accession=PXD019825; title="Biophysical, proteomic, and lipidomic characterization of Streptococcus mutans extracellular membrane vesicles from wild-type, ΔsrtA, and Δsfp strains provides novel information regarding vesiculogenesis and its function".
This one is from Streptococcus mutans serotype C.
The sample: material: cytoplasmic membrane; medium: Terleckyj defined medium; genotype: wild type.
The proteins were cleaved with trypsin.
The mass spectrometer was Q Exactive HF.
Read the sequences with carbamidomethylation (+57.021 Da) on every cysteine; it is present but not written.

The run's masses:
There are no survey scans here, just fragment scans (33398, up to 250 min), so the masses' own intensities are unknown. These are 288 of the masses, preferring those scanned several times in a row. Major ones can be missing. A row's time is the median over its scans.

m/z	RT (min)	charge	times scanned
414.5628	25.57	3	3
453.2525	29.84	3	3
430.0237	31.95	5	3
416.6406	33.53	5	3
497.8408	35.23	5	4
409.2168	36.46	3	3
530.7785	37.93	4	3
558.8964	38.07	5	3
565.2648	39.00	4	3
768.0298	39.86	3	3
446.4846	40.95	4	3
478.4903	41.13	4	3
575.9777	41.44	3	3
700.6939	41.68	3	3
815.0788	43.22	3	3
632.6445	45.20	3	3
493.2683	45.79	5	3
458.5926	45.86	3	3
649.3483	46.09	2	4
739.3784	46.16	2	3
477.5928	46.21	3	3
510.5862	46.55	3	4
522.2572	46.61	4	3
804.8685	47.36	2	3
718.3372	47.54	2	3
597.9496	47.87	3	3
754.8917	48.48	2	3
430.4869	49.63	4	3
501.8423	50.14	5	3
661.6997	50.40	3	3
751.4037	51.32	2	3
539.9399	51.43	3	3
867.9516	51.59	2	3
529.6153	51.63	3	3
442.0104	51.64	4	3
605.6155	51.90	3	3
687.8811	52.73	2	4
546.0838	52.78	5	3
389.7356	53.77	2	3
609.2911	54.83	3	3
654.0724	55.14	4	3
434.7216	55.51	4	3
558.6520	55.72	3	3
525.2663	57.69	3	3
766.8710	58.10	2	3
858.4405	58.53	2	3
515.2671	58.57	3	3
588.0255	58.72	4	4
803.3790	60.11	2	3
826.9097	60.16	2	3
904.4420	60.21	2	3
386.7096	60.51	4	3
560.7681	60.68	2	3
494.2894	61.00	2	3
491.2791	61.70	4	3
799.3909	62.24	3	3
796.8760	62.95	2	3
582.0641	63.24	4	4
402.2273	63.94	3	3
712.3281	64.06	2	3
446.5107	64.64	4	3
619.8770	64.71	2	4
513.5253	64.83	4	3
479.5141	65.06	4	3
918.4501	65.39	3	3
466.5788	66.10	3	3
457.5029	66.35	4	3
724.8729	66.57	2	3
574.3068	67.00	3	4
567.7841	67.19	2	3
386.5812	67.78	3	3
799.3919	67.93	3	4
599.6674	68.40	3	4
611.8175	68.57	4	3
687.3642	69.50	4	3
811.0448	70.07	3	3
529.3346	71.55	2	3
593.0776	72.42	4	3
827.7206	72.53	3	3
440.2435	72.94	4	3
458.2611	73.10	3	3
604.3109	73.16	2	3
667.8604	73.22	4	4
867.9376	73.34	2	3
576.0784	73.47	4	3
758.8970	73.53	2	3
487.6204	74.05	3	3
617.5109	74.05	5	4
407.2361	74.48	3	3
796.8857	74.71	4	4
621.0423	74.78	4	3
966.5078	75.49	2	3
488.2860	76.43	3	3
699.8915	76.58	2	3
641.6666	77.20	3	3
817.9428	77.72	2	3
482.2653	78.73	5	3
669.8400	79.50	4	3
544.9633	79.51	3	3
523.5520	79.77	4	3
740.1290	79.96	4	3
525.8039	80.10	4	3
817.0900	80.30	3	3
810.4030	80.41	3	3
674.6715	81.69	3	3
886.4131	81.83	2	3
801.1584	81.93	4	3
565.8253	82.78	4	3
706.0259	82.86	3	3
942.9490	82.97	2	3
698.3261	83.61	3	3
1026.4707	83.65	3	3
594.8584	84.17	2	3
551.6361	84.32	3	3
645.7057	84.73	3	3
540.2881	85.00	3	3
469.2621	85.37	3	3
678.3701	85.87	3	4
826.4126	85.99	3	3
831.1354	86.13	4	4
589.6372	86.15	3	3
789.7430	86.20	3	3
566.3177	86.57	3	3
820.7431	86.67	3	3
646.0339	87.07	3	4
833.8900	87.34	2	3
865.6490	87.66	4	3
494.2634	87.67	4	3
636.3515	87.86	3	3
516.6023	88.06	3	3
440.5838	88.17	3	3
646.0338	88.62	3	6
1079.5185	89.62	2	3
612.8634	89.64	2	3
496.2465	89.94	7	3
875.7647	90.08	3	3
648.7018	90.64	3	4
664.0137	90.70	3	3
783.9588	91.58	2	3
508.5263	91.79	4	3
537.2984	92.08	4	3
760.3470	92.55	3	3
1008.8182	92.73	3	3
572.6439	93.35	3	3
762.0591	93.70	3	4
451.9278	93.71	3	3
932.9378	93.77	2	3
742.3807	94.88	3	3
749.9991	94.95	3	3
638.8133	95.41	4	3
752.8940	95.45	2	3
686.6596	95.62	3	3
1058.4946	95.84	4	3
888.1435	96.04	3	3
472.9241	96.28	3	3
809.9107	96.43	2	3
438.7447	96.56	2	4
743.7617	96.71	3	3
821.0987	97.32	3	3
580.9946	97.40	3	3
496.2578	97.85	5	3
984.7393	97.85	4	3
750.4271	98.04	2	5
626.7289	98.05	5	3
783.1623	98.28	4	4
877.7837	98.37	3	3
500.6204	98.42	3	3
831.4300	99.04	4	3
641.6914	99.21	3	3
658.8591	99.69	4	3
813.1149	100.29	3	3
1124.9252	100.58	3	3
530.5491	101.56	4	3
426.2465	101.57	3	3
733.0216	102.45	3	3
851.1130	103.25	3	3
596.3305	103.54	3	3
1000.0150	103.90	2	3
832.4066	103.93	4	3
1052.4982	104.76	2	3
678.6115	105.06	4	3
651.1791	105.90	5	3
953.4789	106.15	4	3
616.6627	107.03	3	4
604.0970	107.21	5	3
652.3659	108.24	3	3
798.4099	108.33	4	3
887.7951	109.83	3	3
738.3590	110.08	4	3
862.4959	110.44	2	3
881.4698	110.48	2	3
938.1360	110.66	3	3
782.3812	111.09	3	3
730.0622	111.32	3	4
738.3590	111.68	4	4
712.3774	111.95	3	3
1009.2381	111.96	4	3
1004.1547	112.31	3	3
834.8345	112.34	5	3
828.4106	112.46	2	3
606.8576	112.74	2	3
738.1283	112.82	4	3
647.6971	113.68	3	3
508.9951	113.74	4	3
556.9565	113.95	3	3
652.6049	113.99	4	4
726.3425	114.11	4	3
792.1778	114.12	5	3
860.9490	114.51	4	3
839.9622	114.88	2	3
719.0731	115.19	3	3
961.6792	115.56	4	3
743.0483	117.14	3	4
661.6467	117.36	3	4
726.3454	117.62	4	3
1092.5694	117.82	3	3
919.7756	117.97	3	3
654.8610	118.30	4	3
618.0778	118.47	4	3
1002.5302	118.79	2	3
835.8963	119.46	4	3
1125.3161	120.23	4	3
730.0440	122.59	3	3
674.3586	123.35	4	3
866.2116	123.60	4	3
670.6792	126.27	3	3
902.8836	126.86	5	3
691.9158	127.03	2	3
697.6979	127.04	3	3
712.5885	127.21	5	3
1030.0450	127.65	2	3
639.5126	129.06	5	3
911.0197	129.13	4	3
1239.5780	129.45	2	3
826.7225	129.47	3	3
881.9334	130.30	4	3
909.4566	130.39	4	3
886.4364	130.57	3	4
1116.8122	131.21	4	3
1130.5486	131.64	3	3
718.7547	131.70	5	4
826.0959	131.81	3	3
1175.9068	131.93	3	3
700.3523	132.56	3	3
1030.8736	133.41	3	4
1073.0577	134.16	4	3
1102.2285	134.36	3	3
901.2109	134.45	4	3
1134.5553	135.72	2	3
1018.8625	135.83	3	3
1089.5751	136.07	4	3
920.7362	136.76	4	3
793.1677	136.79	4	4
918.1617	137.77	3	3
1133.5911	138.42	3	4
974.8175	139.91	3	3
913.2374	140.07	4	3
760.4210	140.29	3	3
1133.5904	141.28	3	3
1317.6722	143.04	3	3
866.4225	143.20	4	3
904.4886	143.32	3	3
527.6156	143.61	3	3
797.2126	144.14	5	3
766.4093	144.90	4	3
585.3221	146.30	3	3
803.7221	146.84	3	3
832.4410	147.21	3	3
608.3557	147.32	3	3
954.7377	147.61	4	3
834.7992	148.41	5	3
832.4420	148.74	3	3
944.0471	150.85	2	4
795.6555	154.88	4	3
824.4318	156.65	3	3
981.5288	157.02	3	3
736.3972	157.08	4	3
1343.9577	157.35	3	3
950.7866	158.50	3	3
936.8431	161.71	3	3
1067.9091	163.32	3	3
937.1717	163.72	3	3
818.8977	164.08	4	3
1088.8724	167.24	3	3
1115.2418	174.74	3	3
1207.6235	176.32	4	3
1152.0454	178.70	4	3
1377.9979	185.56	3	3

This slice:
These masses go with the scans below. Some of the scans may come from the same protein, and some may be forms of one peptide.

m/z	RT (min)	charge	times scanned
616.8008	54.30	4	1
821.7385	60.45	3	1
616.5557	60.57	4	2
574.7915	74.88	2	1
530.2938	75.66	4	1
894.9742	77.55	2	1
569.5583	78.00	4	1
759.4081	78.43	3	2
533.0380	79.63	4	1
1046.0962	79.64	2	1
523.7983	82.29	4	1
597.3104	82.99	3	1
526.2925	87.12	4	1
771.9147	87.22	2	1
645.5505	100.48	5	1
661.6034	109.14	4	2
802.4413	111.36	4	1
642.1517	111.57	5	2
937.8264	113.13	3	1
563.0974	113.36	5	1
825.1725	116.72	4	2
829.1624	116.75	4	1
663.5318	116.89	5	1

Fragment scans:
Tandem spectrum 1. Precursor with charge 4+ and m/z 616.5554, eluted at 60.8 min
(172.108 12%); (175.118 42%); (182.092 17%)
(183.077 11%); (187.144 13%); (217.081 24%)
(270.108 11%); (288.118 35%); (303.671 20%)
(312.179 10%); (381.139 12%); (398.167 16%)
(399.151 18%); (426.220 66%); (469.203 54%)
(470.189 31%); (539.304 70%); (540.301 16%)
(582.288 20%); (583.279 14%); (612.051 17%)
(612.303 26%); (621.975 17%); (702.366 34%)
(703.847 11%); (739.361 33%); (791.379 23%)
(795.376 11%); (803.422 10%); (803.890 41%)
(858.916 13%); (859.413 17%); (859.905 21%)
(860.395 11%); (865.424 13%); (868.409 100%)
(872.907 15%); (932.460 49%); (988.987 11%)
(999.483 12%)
Shortlist:
1. QASEAIKEEAERAGQYYINHR	high
Ions assigned:
868.409  y14(2+)
539.304  y4
426.220  y3
469.203  b5-H2O
932.460  y15(2+)
175.118  y1
803.890  y13(2+)
288.118  ASE internal
702.366  y5
739.361  y12(2+)
470.189  b5-NH3
612.303  p-NH3(4+)
217.081  SE internal
791.379  b15-NH3(2+)
859.905  y14-NH3(2+)
582.288  b6-H2O
399.151  b4-NH3
182.092  b2-H2O
621.975  y15(3+)
612.051  p-H2O(4+)
859.413  y14-H2O(2+)
398.167  b4-H2O
872.907  b16-NH3(2+)
583.279  b6-NH3
865.424  y6
172.108  a2
795.376  y13-NH3(2+)
270.108  b3-NH3
703.847  y11(2+)
183.077  b2-NH3
988.987  y16(2+)
312.179  y2

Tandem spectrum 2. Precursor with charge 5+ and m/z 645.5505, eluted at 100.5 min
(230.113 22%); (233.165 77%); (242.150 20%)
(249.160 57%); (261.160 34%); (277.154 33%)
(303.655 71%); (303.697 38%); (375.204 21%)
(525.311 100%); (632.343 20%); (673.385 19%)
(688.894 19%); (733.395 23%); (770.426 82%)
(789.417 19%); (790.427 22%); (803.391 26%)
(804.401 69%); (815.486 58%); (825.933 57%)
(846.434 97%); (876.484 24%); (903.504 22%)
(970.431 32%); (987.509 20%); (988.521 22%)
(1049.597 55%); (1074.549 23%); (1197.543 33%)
Shortlist:
1. FLGGIEDM[Oxidation]PRIPDIIYIVDPHKEQIAVK with an M+1 precursor	low
Ions assigned:
525.311  y9(2+)
770.426  y13(2+)
233.165  a2
815.486  y7
1049.597  y9
261.160  b2
733.395  PHKEQI internal
375.204  b4
632.343  y11(2+)
688.894  y12(2+)

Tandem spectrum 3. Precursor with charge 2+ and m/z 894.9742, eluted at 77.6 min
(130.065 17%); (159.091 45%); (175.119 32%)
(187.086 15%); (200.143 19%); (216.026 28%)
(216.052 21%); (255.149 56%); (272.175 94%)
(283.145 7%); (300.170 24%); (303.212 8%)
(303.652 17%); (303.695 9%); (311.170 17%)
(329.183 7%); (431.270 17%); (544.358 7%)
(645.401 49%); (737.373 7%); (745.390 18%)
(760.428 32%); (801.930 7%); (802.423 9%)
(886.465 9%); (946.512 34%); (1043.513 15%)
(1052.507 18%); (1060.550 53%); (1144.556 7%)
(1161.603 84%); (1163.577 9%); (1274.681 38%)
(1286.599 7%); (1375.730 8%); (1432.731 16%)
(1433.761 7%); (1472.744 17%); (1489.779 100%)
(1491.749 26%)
Shortlist:
1. WLGGTLTNWDTIQKR	high
Ions assigned:
1489.779  y13
272.175  a2
1161.603  y9
1060.550  y8
645.401  y5
159.091  imm. W
1274.681  y10
946.512  y7
760.428  y6
175.119  y1
300.170  b2
745.390  y13(2+)
431.270  y3
311.170  LTN-H2O internal
1472.744  y13-NH3
1432.731  y12
1043.513  y8-NH3
886.465  p-NH3(2+)
1375.730  y11
303.212  y2
1144.556  b10
801.930  y14(2+)
329.183  LTN internal
544.358  y4

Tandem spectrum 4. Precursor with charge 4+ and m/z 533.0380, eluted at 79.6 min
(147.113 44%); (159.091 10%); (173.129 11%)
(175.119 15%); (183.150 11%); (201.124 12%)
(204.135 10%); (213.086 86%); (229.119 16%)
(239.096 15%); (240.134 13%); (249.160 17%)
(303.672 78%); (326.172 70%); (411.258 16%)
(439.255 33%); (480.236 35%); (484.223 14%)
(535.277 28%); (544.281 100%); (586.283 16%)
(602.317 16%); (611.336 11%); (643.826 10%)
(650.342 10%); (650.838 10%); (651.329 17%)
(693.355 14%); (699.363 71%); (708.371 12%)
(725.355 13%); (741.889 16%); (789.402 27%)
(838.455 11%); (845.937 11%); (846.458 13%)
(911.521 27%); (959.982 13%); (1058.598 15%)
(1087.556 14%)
Shortlist:
1. IPDIIYIVDPHKEQIAVK and a calcium ion in place of two protons (+37.947 Da), position not fixed by the fragments	low
Ions assigned:
544.281  y9(2+)
213.086  PD internal
699.363  y12-NH3(2+)
326.172  b3
147.113  y1
439.255  b4
535.277  y9-H2O(2+)
789.402  y13(2+)
651.329  y11(2+)
229.119  DI internal
411.258  a4
602.317  PDIIY internal
1087.556  y9
725.355  y6
201.124  DI-CO internal
183.150  a2
845.937  y14(2+)

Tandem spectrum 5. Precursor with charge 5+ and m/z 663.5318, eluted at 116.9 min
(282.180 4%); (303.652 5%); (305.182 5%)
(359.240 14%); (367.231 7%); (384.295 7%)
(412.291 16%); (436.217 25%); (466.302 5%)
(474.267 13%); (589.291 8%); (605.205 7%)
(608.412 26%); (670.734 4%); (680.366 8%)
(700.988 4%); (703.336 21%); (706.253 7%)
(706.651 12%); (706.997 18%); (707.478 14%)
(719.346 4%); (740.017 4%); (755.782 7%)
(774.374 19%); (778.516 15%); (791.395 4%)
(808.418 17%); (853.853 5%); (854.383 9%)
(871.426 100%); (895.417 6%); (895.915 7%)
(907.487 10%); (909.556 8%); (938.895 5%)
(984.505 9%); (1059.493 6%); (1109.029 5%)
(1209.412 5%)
Shortlist:
1. KLGIPVVAMVDTNADPDDIDVIIPANDDAIR with a calcium ion in place of two protons (+37.947 Da) (unlocalised)	low
Ions assigned:
871.426  y8
608.412  b6
436.217  y8(2+)
703.336  y6
774.374  y7
412.291  b4
778.516  b8
707.478  b7
359.240  y3
474.267  y4
984.505  y9
589.291  y5
909.556  b9
367.231  GIPV internal
384.295  a4
1059.493  b20(2+)
1109.029  b21(2+)
282.180  b3-NH3

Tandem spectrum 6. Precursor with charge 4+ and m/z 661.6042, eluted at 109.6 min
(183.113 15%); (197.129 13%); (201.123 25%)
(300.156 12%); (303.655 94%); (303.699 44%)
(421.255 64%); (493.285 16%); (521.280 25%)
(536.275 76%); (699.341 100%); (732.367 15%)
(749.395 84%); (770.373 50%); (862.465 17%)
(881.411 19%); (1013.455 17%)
Shortlist:
1. NGIHVIDLQQTVKLADQAYDFVR	fairly high
Ions assigned:
699.341  y5
749.395  b7
536.275  y4
421.255  y3
770.373  y6
521.280  b5
201.123  TV internal
881.411  y7-NH3
862.465  b8
1013.455  y8
493.285  a5
732.367  b7-NH3
183.113  TV-H2O internal

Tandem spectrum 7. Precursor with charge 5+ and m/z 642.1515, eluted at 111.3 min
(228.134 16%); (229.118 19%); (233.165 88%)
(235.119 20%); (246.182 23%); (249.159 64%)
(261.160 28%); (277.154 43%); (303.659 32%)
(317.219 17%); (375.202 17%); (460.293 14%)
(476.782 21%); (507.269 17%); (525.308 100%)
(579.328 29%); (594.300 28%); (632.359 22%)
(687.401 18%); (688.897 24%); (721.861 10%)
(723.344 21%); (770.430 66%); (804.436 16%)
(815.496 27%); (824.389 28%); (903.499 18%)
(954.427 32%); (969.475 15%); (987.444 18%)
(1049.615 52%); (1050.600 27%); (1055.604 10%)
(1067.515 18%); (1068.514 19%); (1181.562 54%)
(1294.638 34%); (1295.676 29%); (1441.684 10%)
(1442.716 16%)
Shortlist:
1. FLGGIEDMPRIPDIIYIVDPHKEQIAVK	fairly high
Ions assigned:
525.308  y9(2+)
233.165  a2
770.430  y13(2+)
249.159  IY-CO internal
1049.615  y9
277.154  IY internal
579.328  PRIPD internal
261.160  b2
815.496  y7
688.897  y12(2+)
246.182  y2
632.359  y11(2+)
476.782  y8(2+)
235.119  PH internal
229.118  DI internal
687.401  y6
375.202  b4
317.219  y3
228.134  LGG internal

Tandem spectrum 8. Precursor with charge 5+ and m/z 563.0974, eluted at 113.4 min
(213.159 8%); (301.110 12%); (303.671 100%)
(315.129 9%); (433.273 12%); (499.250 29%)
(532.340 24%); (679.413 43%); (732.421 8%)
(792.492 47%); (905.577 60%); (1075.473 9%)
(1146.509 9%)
Shortlist:
1. LADQAYDFVRDAAANDAVILFVGTKK	low
Ions assigned:
905.577  y8
792.492  y7
679.413  y6
499.250  b5
532.340  y5
301.110  AND internal
433.273  y4
315.129  ADQ internal
213.159  VI internal

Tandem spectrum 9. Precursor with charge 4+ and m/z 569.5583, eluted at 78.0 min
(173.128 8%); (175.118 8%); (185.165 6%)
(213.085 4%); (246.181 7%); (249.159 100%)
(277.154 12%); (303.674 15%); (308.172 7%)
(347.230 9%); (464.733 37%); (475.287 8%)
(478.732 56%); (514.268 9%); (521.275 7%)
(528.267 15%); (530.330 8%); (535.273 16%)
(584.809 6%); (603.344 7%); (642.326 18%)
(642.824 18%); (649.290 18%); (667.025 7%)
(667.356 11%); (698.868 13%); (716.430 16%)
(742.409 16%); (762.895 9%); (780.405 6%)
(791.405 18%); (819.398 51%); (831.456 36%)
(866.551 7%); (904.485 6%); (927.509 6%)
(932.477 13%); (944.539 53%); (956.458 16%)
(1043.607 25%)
Shortlist:
1. YIFTERN[Deamidated]GIHVIDLQQTVK	medium
Ions assigned:
249.159  a2
944.539  y8
831.456  y7
1043.607  y9
716.430  y6
277.154  b2
667.356  y17(3+)+i
347.230  y3
475.287  y4
667.025  y17(3+)
246.181  y2
308.172  GIH internal
603.344  y5
927.509  y8-NH3

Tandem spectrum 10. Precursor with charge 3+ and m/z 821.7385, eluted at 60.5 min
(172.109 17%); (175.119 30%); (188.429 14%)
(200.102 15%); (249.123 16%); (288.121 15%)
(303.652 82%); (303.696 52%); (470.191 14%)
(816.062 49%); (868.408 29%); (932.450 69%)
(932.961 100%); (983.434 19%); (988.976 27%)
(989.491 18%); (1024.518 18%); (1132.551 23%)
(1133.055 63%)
Same neutral mass as scan 1, at another charge and at about the same time. Recurring here: that scan's y1, y14(2+) and y15(2+).
Shortlist:
1. QASEAIKEEAERAGQYYINHR	fairly high
Ions assigned:
932.450  y15(2+)
816.062  p-NH3(3+)
175.119  y1
868.408  y14(2+)
1132.551  y19(2+)
1024.518  y17(2+)
172.109  a2
200.102  b2
470.191  b5-NH3

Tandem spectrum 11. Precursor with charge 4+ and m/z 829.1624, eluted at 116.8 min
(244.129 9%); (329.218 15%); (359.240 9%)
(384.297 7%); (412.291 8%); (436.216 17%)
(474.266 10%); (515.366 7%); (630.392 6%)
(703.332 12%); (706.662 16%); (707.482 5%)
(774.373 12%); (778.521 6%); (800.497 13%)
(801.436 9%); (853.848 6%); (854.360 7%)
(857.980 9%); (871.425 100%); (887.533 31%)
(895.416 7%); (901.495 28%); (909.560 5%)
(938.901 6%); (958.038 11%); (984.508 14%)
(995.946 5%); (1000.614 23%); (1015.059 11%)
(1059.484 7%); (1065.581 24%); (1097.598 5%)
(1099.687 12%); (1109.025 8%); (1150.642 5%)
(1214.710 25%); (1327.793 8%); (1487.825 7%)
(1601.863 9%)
Shortlist:
1. KLGIPVVAMVDTNADPDDIDVIIPANDDAIR plus a calcium ion in place of two protons (+37.947 Da), site not determined	low
Ions assigned:
871.425  y8
436.216  y8(2+)
984.508  y9
703.332  y6
774.373  y7
474.266  y4
359.240  y3
412.291  b4
1109.025  b21(2+)
1059.484  b20(2+)
384.297  a4
778.521  b8
1097.598  y10
707.482  b7
909.560  b9

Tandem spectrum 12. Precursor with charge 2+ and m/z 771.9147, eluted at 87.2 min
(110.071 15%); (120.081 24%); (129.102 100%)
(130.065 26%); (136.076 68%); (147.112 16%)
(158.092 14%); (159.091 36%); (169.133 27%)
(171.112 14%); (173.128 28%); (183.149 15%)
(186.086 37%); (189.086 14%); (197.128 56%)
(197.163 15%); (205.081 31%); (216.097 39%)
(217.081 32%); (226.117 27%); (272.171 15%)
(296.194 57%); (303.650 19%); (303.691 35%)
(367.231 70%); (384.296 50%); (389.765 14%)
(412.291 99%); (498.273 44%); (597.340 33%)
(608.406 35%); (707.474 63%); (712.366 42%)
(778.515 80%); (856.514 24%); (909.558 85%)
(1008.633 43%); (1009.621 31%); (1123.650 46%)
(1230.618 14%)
Shortlist:
1. KLGIPVVAMVDTNAD	high
Ions assigned:
412.291  b4
909.558  b9
778.515  b8
367.231  GIPV internal
707.474  b7
296.194  PVV internal
384.296  a4
1123.650  b11
498.273  PVVAM internal
1008.633  b10
608.406  b6
597.340  PVVAMV internal
205.081  y2
389.765  b8(2+)

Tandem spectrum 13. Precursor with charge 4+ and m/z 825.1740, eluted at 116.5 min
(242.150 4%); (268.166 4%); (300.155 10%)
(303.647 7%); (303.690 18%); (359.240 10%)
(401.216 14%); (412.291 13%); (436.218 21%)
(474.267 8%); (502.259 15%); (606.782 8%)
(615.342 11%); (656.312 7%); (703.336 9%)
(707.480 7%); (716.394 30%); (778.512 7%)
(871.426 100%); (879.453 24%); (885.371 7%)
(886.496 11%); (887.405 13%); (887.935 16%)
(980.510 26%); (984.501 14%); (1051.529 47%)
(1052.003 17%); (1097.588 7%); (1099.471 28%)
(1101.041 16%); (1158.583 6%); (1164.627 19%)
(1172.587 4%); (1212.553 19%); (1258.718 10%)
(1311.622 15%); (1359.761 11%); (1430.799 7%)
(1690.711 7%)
Shortlist:
1. KLGIPVVAMVDTNADPDDIDVIIPANDDAIR, carrying a sodium ion in place of a proton (+21.982 Da) at an undetermined site	low
Ions assigned:
871.426  y8
436.218  y8(2+)
1101.041  b21(2+)
984.501  y9
412.291  b4
359.240  y3
300.155  DAI internal
703.336  y6
474.267  y4
1097.588  y10
778.512  b8
707.480  b7
268.166  GIP internal

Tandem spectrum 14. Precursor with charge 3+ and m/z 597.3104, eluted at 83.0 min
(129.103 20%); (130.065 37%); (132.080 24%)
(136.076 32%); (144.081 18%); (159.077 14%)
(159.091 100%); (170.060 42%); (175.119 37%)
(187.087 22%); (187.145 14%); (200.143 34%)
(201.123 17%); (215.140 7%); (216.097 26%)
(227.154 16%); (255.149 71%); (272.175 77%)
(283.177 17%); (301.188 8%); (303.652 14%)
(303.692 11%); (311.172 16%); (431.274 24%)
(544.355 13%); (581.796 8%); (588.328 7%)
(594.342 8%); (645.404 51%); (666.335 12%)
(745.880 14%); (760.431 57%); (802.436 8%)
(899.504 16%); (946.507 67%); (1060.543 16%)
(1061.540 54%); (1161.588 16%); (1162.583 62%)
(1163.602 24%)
Against scan 3, this peptide measures about 0.98 Da heavier. Shared peaks include that scan's y1, y3, y4, y5, y6 and y7. Shifted by that mass, divided by the ion's charge: that scan's y8 to 1061.540, y9 to 1162.583, y13(2+) to 745.880.
Shortlist:
1. WLGGTLTN[Deamidated]WDTIQKR	high
Ions assigned:
159.091  imm. W
272.175  a2
946.507  y7
1162.583  y9
760.431  y6
1061.540  y8
645.404  y5
175.119  y1
216.097  GGT internal
431.274  y3
187.145  TL-CO internal
745.880  y13(2+)
159.077  GT internal
544.355  y4
581.796  y9(2+)
215.140  TL internal

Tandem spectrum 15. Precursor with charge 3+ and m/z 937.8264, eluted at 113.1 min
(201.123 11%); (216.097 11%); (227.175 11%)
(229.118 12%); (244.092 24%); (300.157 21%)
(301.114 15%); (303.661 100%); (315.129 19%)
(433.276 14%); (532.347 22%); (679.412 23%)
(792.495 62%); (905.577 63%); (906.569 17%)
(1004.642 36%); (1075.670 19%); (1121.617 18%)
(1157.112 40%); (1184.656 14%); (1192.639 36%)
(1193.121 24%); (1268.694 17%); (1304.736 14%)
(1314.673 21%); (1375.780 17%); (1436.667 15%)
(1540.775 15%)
Shortlist:
1. LADQAYDFVRDAAANDAVILFVGTKK	fairly high
Ions assigned:
905.577  y8
792.495  y7
1157.112  y21(2+)
1192.639  y22(2+)
1004.642  y9
244.092  DQ internal
679.412  y6
532.347  y5
300.157  b3
1075.670  y10
315.129  ADQ internal
1375.780  y13
301.114  AND internal
1436.667  b13
433.276  y4
1304.736  y12
216.097  DQ-CO internal
227.175  IL internal

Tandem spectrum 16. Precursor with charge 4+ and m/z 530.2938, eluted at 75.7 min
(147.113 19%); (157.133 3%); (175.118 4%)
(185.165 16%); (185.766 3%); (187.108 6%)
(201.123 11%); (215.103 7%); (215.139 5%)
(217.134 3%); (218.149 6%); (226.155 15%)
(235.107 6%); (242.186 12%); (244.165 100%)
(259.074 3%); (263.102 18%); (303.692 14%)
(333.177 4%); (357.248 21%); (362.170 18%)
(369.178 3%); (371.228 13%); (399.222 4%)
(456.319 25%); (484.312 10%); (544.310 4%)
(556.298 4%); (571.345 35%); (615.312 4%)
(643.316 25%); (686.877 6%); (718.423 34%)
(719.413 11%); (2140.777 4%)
Shortlist:
1. LKEIKQM[Oxidation]EVDGIFDVLPK	high
Ions assigned:
244.165  y2
571.345  y5
456.319  y4
357.248  y3
147.113  y1
362.170  FDV internal
263.102  FD internal
226.155  y2-H2O
371.228  b3
242.186  b2
484.312  b4
215.103  VD internal
235.107  FD-CO internal
187.108  VD-CO internal

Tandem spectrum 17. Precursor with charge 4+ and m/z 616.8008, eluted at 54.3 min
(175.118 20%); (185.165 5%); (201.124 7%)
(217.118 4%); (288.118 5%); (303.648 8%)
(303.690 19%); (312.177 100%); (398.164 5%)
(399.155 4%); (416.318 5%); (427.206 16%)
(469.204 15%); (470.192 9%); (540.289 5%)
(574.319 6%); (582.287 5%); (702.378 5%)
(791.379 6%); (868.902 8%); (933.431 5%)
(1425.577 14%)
Compared with scan 1, this peptide measures about 0.98 Da heavier. Shared peaks include that scan's y1 and y2. Moved by the same mass, divided by the ion's charge: that scan's y3 to 427.206, y4 to 540.289, y14(2+) to 868.902.
Shortlist:
1. QASEAIKEEAERAGQYYIN[Deamidated]HR	fairly high
Ions assigned:
312.177  y2
175.118  y1
427.206  y3
469.204  b5-H2O
470.192  b5-NH3
868.902  y14(2+)
791.379  b15-NH3(2+)
540.289  y4
288.118  ASE internal
398.164  b4-H2O
582.287  b6-H2O
399.155  b4-NH3

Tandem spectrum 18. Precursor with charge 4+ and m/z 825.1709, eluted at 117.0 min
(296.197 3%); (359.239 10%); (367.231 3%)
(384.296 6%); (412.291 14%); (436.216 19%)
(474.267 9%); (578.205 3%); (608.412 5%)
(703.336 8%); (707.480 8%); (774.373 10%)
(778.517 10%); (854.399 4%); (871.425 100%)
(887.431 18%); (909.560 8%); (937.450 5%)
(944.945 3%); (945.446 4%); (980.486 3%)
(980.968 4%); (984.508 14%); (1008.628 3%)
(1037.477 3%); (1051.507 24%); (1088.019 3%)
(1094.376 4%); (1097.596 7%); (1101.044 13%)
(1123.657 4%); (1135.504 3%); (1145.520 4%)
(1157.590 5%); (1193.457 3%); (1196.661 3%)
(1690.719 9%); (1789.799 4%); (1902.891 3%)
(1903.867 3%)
Against scan 12, the neutral mass is about 1754.84 Da heavier. Shared peaks include that scan's b4, b6, b7, b8, b9, b10 and b11.
Shortlist:
1. KLGIPVVAMVDTNADPDDIDVIIPANDDAIR + a sodium ion in place of a proton (+21.982 Da) (site open)	fairly high
Ions assigned:
871.425  y8
1051.507  b20(2+)
436.216  y8(2+)
984.508  y9
412.291  b4
1101.044  b21(2+)
774.373  y7
778.517  b8
359.239  y3
474.267  y4
909.560  b9
707.480  b7
703.336  y6
1097.596  y10
384.296  a4
608.412  b6
1157.590  b22(2+)
937.450  b18(2+)
945.446  y17(2+)+i
1123.657  b11
1145.520  y21(2+)
854.399  y8-NH3
1088.019  y20(2+)
367.231  GIPV internal
1008.628  b10
296.197  b6-NH3(2+)
944.945  y17(2+)
1037.477  y19(2+)
1196.661  y11

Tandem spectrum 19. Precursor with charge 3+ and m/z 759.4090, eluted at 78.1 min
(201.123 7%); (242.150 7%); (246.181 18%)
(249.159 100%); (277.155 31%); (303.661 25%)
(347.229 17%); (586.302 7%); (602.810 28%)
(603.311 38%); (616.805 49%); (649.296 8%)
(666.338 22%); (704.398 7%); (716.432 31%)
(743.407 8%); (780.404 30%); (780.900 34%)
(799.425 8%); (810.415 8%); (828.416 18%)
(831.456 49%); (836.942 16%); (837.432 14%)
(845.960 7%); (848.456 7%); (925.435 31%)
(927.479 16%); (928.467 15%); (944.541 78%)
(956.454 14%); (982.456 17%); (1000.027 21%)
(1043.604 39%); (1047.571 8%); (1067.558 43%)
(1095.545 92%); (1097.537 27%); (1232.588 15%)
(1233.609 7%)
Shortlist:
1. YIFTERN[Deamidated]GIHVIDLQQTVK with an M+1 precursor	fairly high
Ions assigned:
249.159  a2
1095.545  b9
944.541  y8
831.456  y7
616.805  b10(2+)
1043.604  y9
780.900  b13(2+)+i
925.435  b7
716.432  y6
277.155  b2
780.404  b13(2+)
666.338  b11(2+)
1000.027  y17(2+)
246.181  y2
828.416  b14-NH3(2+)
347.229  y3
982.456  b8
836.942  b14(2+)
1232.588  b10
1047.571  y18-H2O(2+)
810.415  b6
201.123  TV internal
242.150  LQ internal

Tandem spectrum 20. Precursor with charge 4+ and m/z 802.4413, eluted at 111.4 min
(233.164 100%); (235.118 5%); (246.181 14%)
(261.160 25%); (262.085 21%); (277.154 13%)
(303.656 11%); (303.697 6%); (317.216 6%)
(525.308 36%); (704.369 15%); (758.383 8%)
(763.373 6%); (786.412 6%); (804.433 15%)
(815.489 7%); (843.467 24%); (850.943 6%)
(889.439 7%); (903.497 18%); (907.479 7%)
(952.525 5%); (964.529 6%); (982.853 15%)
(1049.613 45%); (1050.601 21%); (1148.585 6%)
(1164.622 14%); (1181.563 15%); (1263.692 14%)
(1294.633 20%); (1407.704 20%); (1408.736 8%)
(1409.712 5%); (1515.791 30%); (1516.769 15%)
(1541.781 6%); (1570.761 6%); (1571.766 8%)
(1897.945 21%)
The same neutral mass as scan 7, at another charge and at about the same time. Shared peaks include scan 7's b2, y2, y3, y7, y9 and y9(2+).
Shortlist:
1. FLGGIEDMPRIPDIIYIVDPHKEQIAVK	fairly high
Ions assigned:
233.164  a2
1049.613  y9
525.308  y9(2+)
261.160  b2
982.853  y26(3+)
1263.692  y11
1164.622  y10
246.181  y2
277.154  IY internal
815.489  y7
907.479  b16-NH3(2+)
317.216  y3
235.118  PH internal

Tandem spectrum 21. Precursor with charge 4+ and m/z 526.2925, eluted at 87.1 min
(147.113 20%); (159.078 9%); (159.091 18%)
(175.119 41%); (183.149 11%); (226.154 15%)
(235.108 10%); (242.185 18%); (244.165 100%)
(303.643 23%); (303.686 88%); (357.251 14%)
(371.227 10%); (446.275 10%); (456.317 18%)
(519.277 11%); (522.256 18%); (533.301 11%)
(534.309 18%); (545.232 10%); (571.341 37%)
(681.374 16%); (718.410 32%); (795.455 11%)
Against scan 16, this peptide measures about 16.01 Da lighter. The peaks in common include that scan's b2, b3, y1, y2, y3, y4 and y5.
Shortlist:
1. LKEIKQMEVDGIFDVLPK	fairly high
Ions assigned:
244.165  y2
571.341  y5
718.410  y6
147.113  y1
242.185  b2
456.317  y4
226.154  y2-H2O
357.251  y3
371.227  b3

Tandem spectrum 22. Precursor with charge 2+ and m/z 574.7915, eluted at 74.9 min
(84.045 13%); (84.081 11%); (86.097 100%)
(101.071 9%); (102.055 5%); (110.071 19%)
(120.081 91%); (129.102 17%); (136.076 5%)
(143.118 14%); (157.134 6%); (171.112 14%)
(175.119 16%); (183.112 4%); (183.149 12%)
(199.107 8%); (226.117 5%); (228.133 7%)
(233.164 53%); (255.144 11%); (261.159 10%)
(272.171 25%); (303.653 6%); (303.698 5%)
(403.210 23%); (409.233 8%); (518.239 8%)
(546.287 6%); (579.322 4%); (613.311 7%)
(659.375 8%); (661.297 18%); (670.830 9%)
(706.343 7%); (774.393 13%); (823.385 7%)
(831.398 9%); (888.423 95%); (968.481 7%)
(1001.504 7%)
Shortlist:
1. FLGGIE[Methyl]DMPR	fairly high
Ions assigned:
86.097  imm. L/I
888.423  y8
120.081  imm. F
233.164  a2
272.171  y2
403.210  y3
661.297  y5
175.119  y1
171.112  LG internal
143.118  LG-CO internal
255.144  y2-NH3
261.159  b2
831.398  y7
518.239  y4
1001.504  y9
228.133  LGG internal

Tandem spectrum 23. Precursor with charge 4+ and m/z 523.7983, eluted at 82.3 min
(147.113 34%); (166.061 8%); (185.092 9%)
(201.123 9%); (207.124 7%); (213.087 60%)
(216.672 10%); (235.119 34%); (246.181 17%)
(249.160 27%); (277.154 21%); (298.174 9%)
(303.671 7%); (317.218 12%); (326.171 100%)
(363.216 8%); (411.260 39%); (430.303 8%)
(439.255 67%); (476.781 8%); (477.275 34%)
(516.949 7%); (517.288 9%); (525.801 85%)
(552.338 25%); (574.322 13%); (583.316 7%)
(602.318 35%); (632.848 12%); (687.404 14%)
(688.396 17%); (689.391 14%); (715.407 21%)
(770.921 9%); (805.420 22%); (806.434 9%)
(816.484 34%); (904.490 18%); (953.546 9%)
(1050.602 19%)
Shortlist:
1. IPDIIYIVDPHKEQ[Deamidated]IAVK	fairly high
Ions assigned:
326.171  b3
525.801  y9(2+)
439.255  b4
213.087  PD internal
411.260  a4
602.318  PDIIY internal
477.275  y8(2+)
147.113  y1
235.119  PH internal
816.484  y7
249.160  IY-CO internal
552.338  b5
715.407  b6
277.154  IY internal
1050.602  y9
246.181  y2
687.404  a6
689.391  y12(2+)
317.218  y3
632.848  y11(2+)
517.288  y9-NH3(2+)
298.174  a3
185.092  PD-CO internal
770.921  y13(2+)
953.546  y8
363.216  PHK internal
430.303  y4
583.316  y10(2+)
207.124  PH-CO internal

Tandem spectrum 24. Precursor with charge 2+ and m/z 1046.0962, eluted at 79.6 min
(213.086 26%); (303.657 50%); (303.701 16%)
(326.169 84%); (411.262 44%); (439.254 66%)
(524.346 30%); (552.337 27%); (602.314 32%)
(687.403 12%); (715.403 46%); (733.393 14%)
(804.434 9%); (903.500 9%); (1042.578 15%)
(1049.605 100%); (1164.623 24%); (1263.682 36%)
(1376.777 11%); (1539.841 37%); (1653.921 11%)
Relative to scan 23, this peptide measures about 0.99 Da lighter. Recurring here: that scan's b3, b4, b5 and b6. Shifted by that mass: scan 23's y9 to 1049.605.
Shortlist:
1. IPDIIYIVDPHKEQIAVK	fairly high
Ions assigned:
1049.605  y9
326.169  b3
439.254  b4
715.403  b6
1539.841  y13
1263.682  y11
602.314  PDIIY internal
552.337  b5
213.086  PD internal
1164.623  y10
1042.578  b9
733.393  PHKEQI internal
687.403  y6
1376.777  y12

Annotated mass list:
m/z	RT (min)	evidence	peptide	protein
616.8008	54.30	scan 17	QASEAIKEEAERAGQYYIN[Deamidated]HR	rpsB
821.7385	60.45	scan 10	QASEAIKEEAERAGQYYINHR	rpsB
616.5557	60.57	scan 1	QASEAIKEEAERAGQYYINHR	rpsB
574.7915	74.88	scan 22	FLGGIE[Methyl]DMPR	rpsB
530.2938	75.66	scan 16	LKEIKQM[Oxidation]EVDGIFDVLPK	rpsB
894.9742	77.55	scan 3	WLGGTLTNWDTIQKR	rpsB
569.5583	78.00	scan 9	YIFTERN[Deamidated]GIHVIDLQQTVK (uncertain)	rpsB, if the peptide is right
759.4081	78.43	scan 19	YIFTERN[Deamidated]GIHVIDLQQTVK with an M+1 precursor	rpsB
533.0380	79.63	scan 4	IPDIIYIVDPHKEQIAVK + a calcium ion in place of two protons (+37.947 Da) (site open) (only a guess)	rpsB, if the peptide is right
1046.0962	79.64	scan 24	IPDIIYIVDPHKEQIAVK	rpsB
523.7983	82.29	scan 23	IPDIIYIVDPHKEQ[Deamidated]IAVK	rpsB
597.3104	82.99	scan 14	WLGGTLTN[Deamidated]WDTIQKR	rpsB
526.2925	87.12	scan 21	LKEIKQMEVDGIFDVLPK	rpsB
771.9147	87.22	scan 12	KLGIPVVAMVDTNAD	rpsB
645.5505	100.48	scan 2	FLGGIEDM[Oxidation]PRIPDIIYIVDPHKEQIAVK with an M+1 precursor (uncertain)	rpsB, if the peptide is right
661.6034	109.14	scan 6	NGIHVIDLQQTVKLADQAYDFVR	rpsB
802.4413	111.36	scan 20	FLGGIEDMPRIPDIIYIVDPHKEQIAVK	rpsB
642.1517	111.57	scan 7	FLGGIEDMPRIPDIIYIVDPHKEQIAVK	rpsB
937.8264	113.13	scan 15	LADQAYDFVRDAAANDAVILFVGTKK	rpsB
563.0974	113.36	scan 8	LADQAYDFVRDAAANDAVILFVGTKK (uncertain)	rpsB, if the peptide is right
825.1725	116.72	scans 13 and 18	KLGIPVVAMVDTNADPDDIDVIIPANDDAIR, carrying a sodium ion in place of a proton (+21.982 Da) at an undetermined site	rpsB
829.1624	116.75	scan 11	KLGIPVVAMVDTNADPDDIDVIIPANDDAIR with a calcium ion in place of two protons (+37.947 Da); the site is not settled (only a guess)	rpsB, if the peptide is right
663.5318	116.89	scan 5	KLGIPVVAMVDTNADPDDIDVIIPANDDAIR plus a calcium ion in place of two protons (+37.947 Da), site not determined (only a guess)	rpsB, if the peptide is right

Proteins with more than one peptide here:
- Scans 1, 3, 6, 7, 10, 12, 14, 15, 16, 17, 18, 19, 20, 21, 22, 23 and 24: 11 peptides of Small ribosomal subunit protein uS2 (rpsB, Q8DS11). These scans cover residues 30-110, 114-131, 147-174 and 178-208 of its 261 residues. Scans 2, 4, 5, 8, 9, 11 and 13 may belong here too.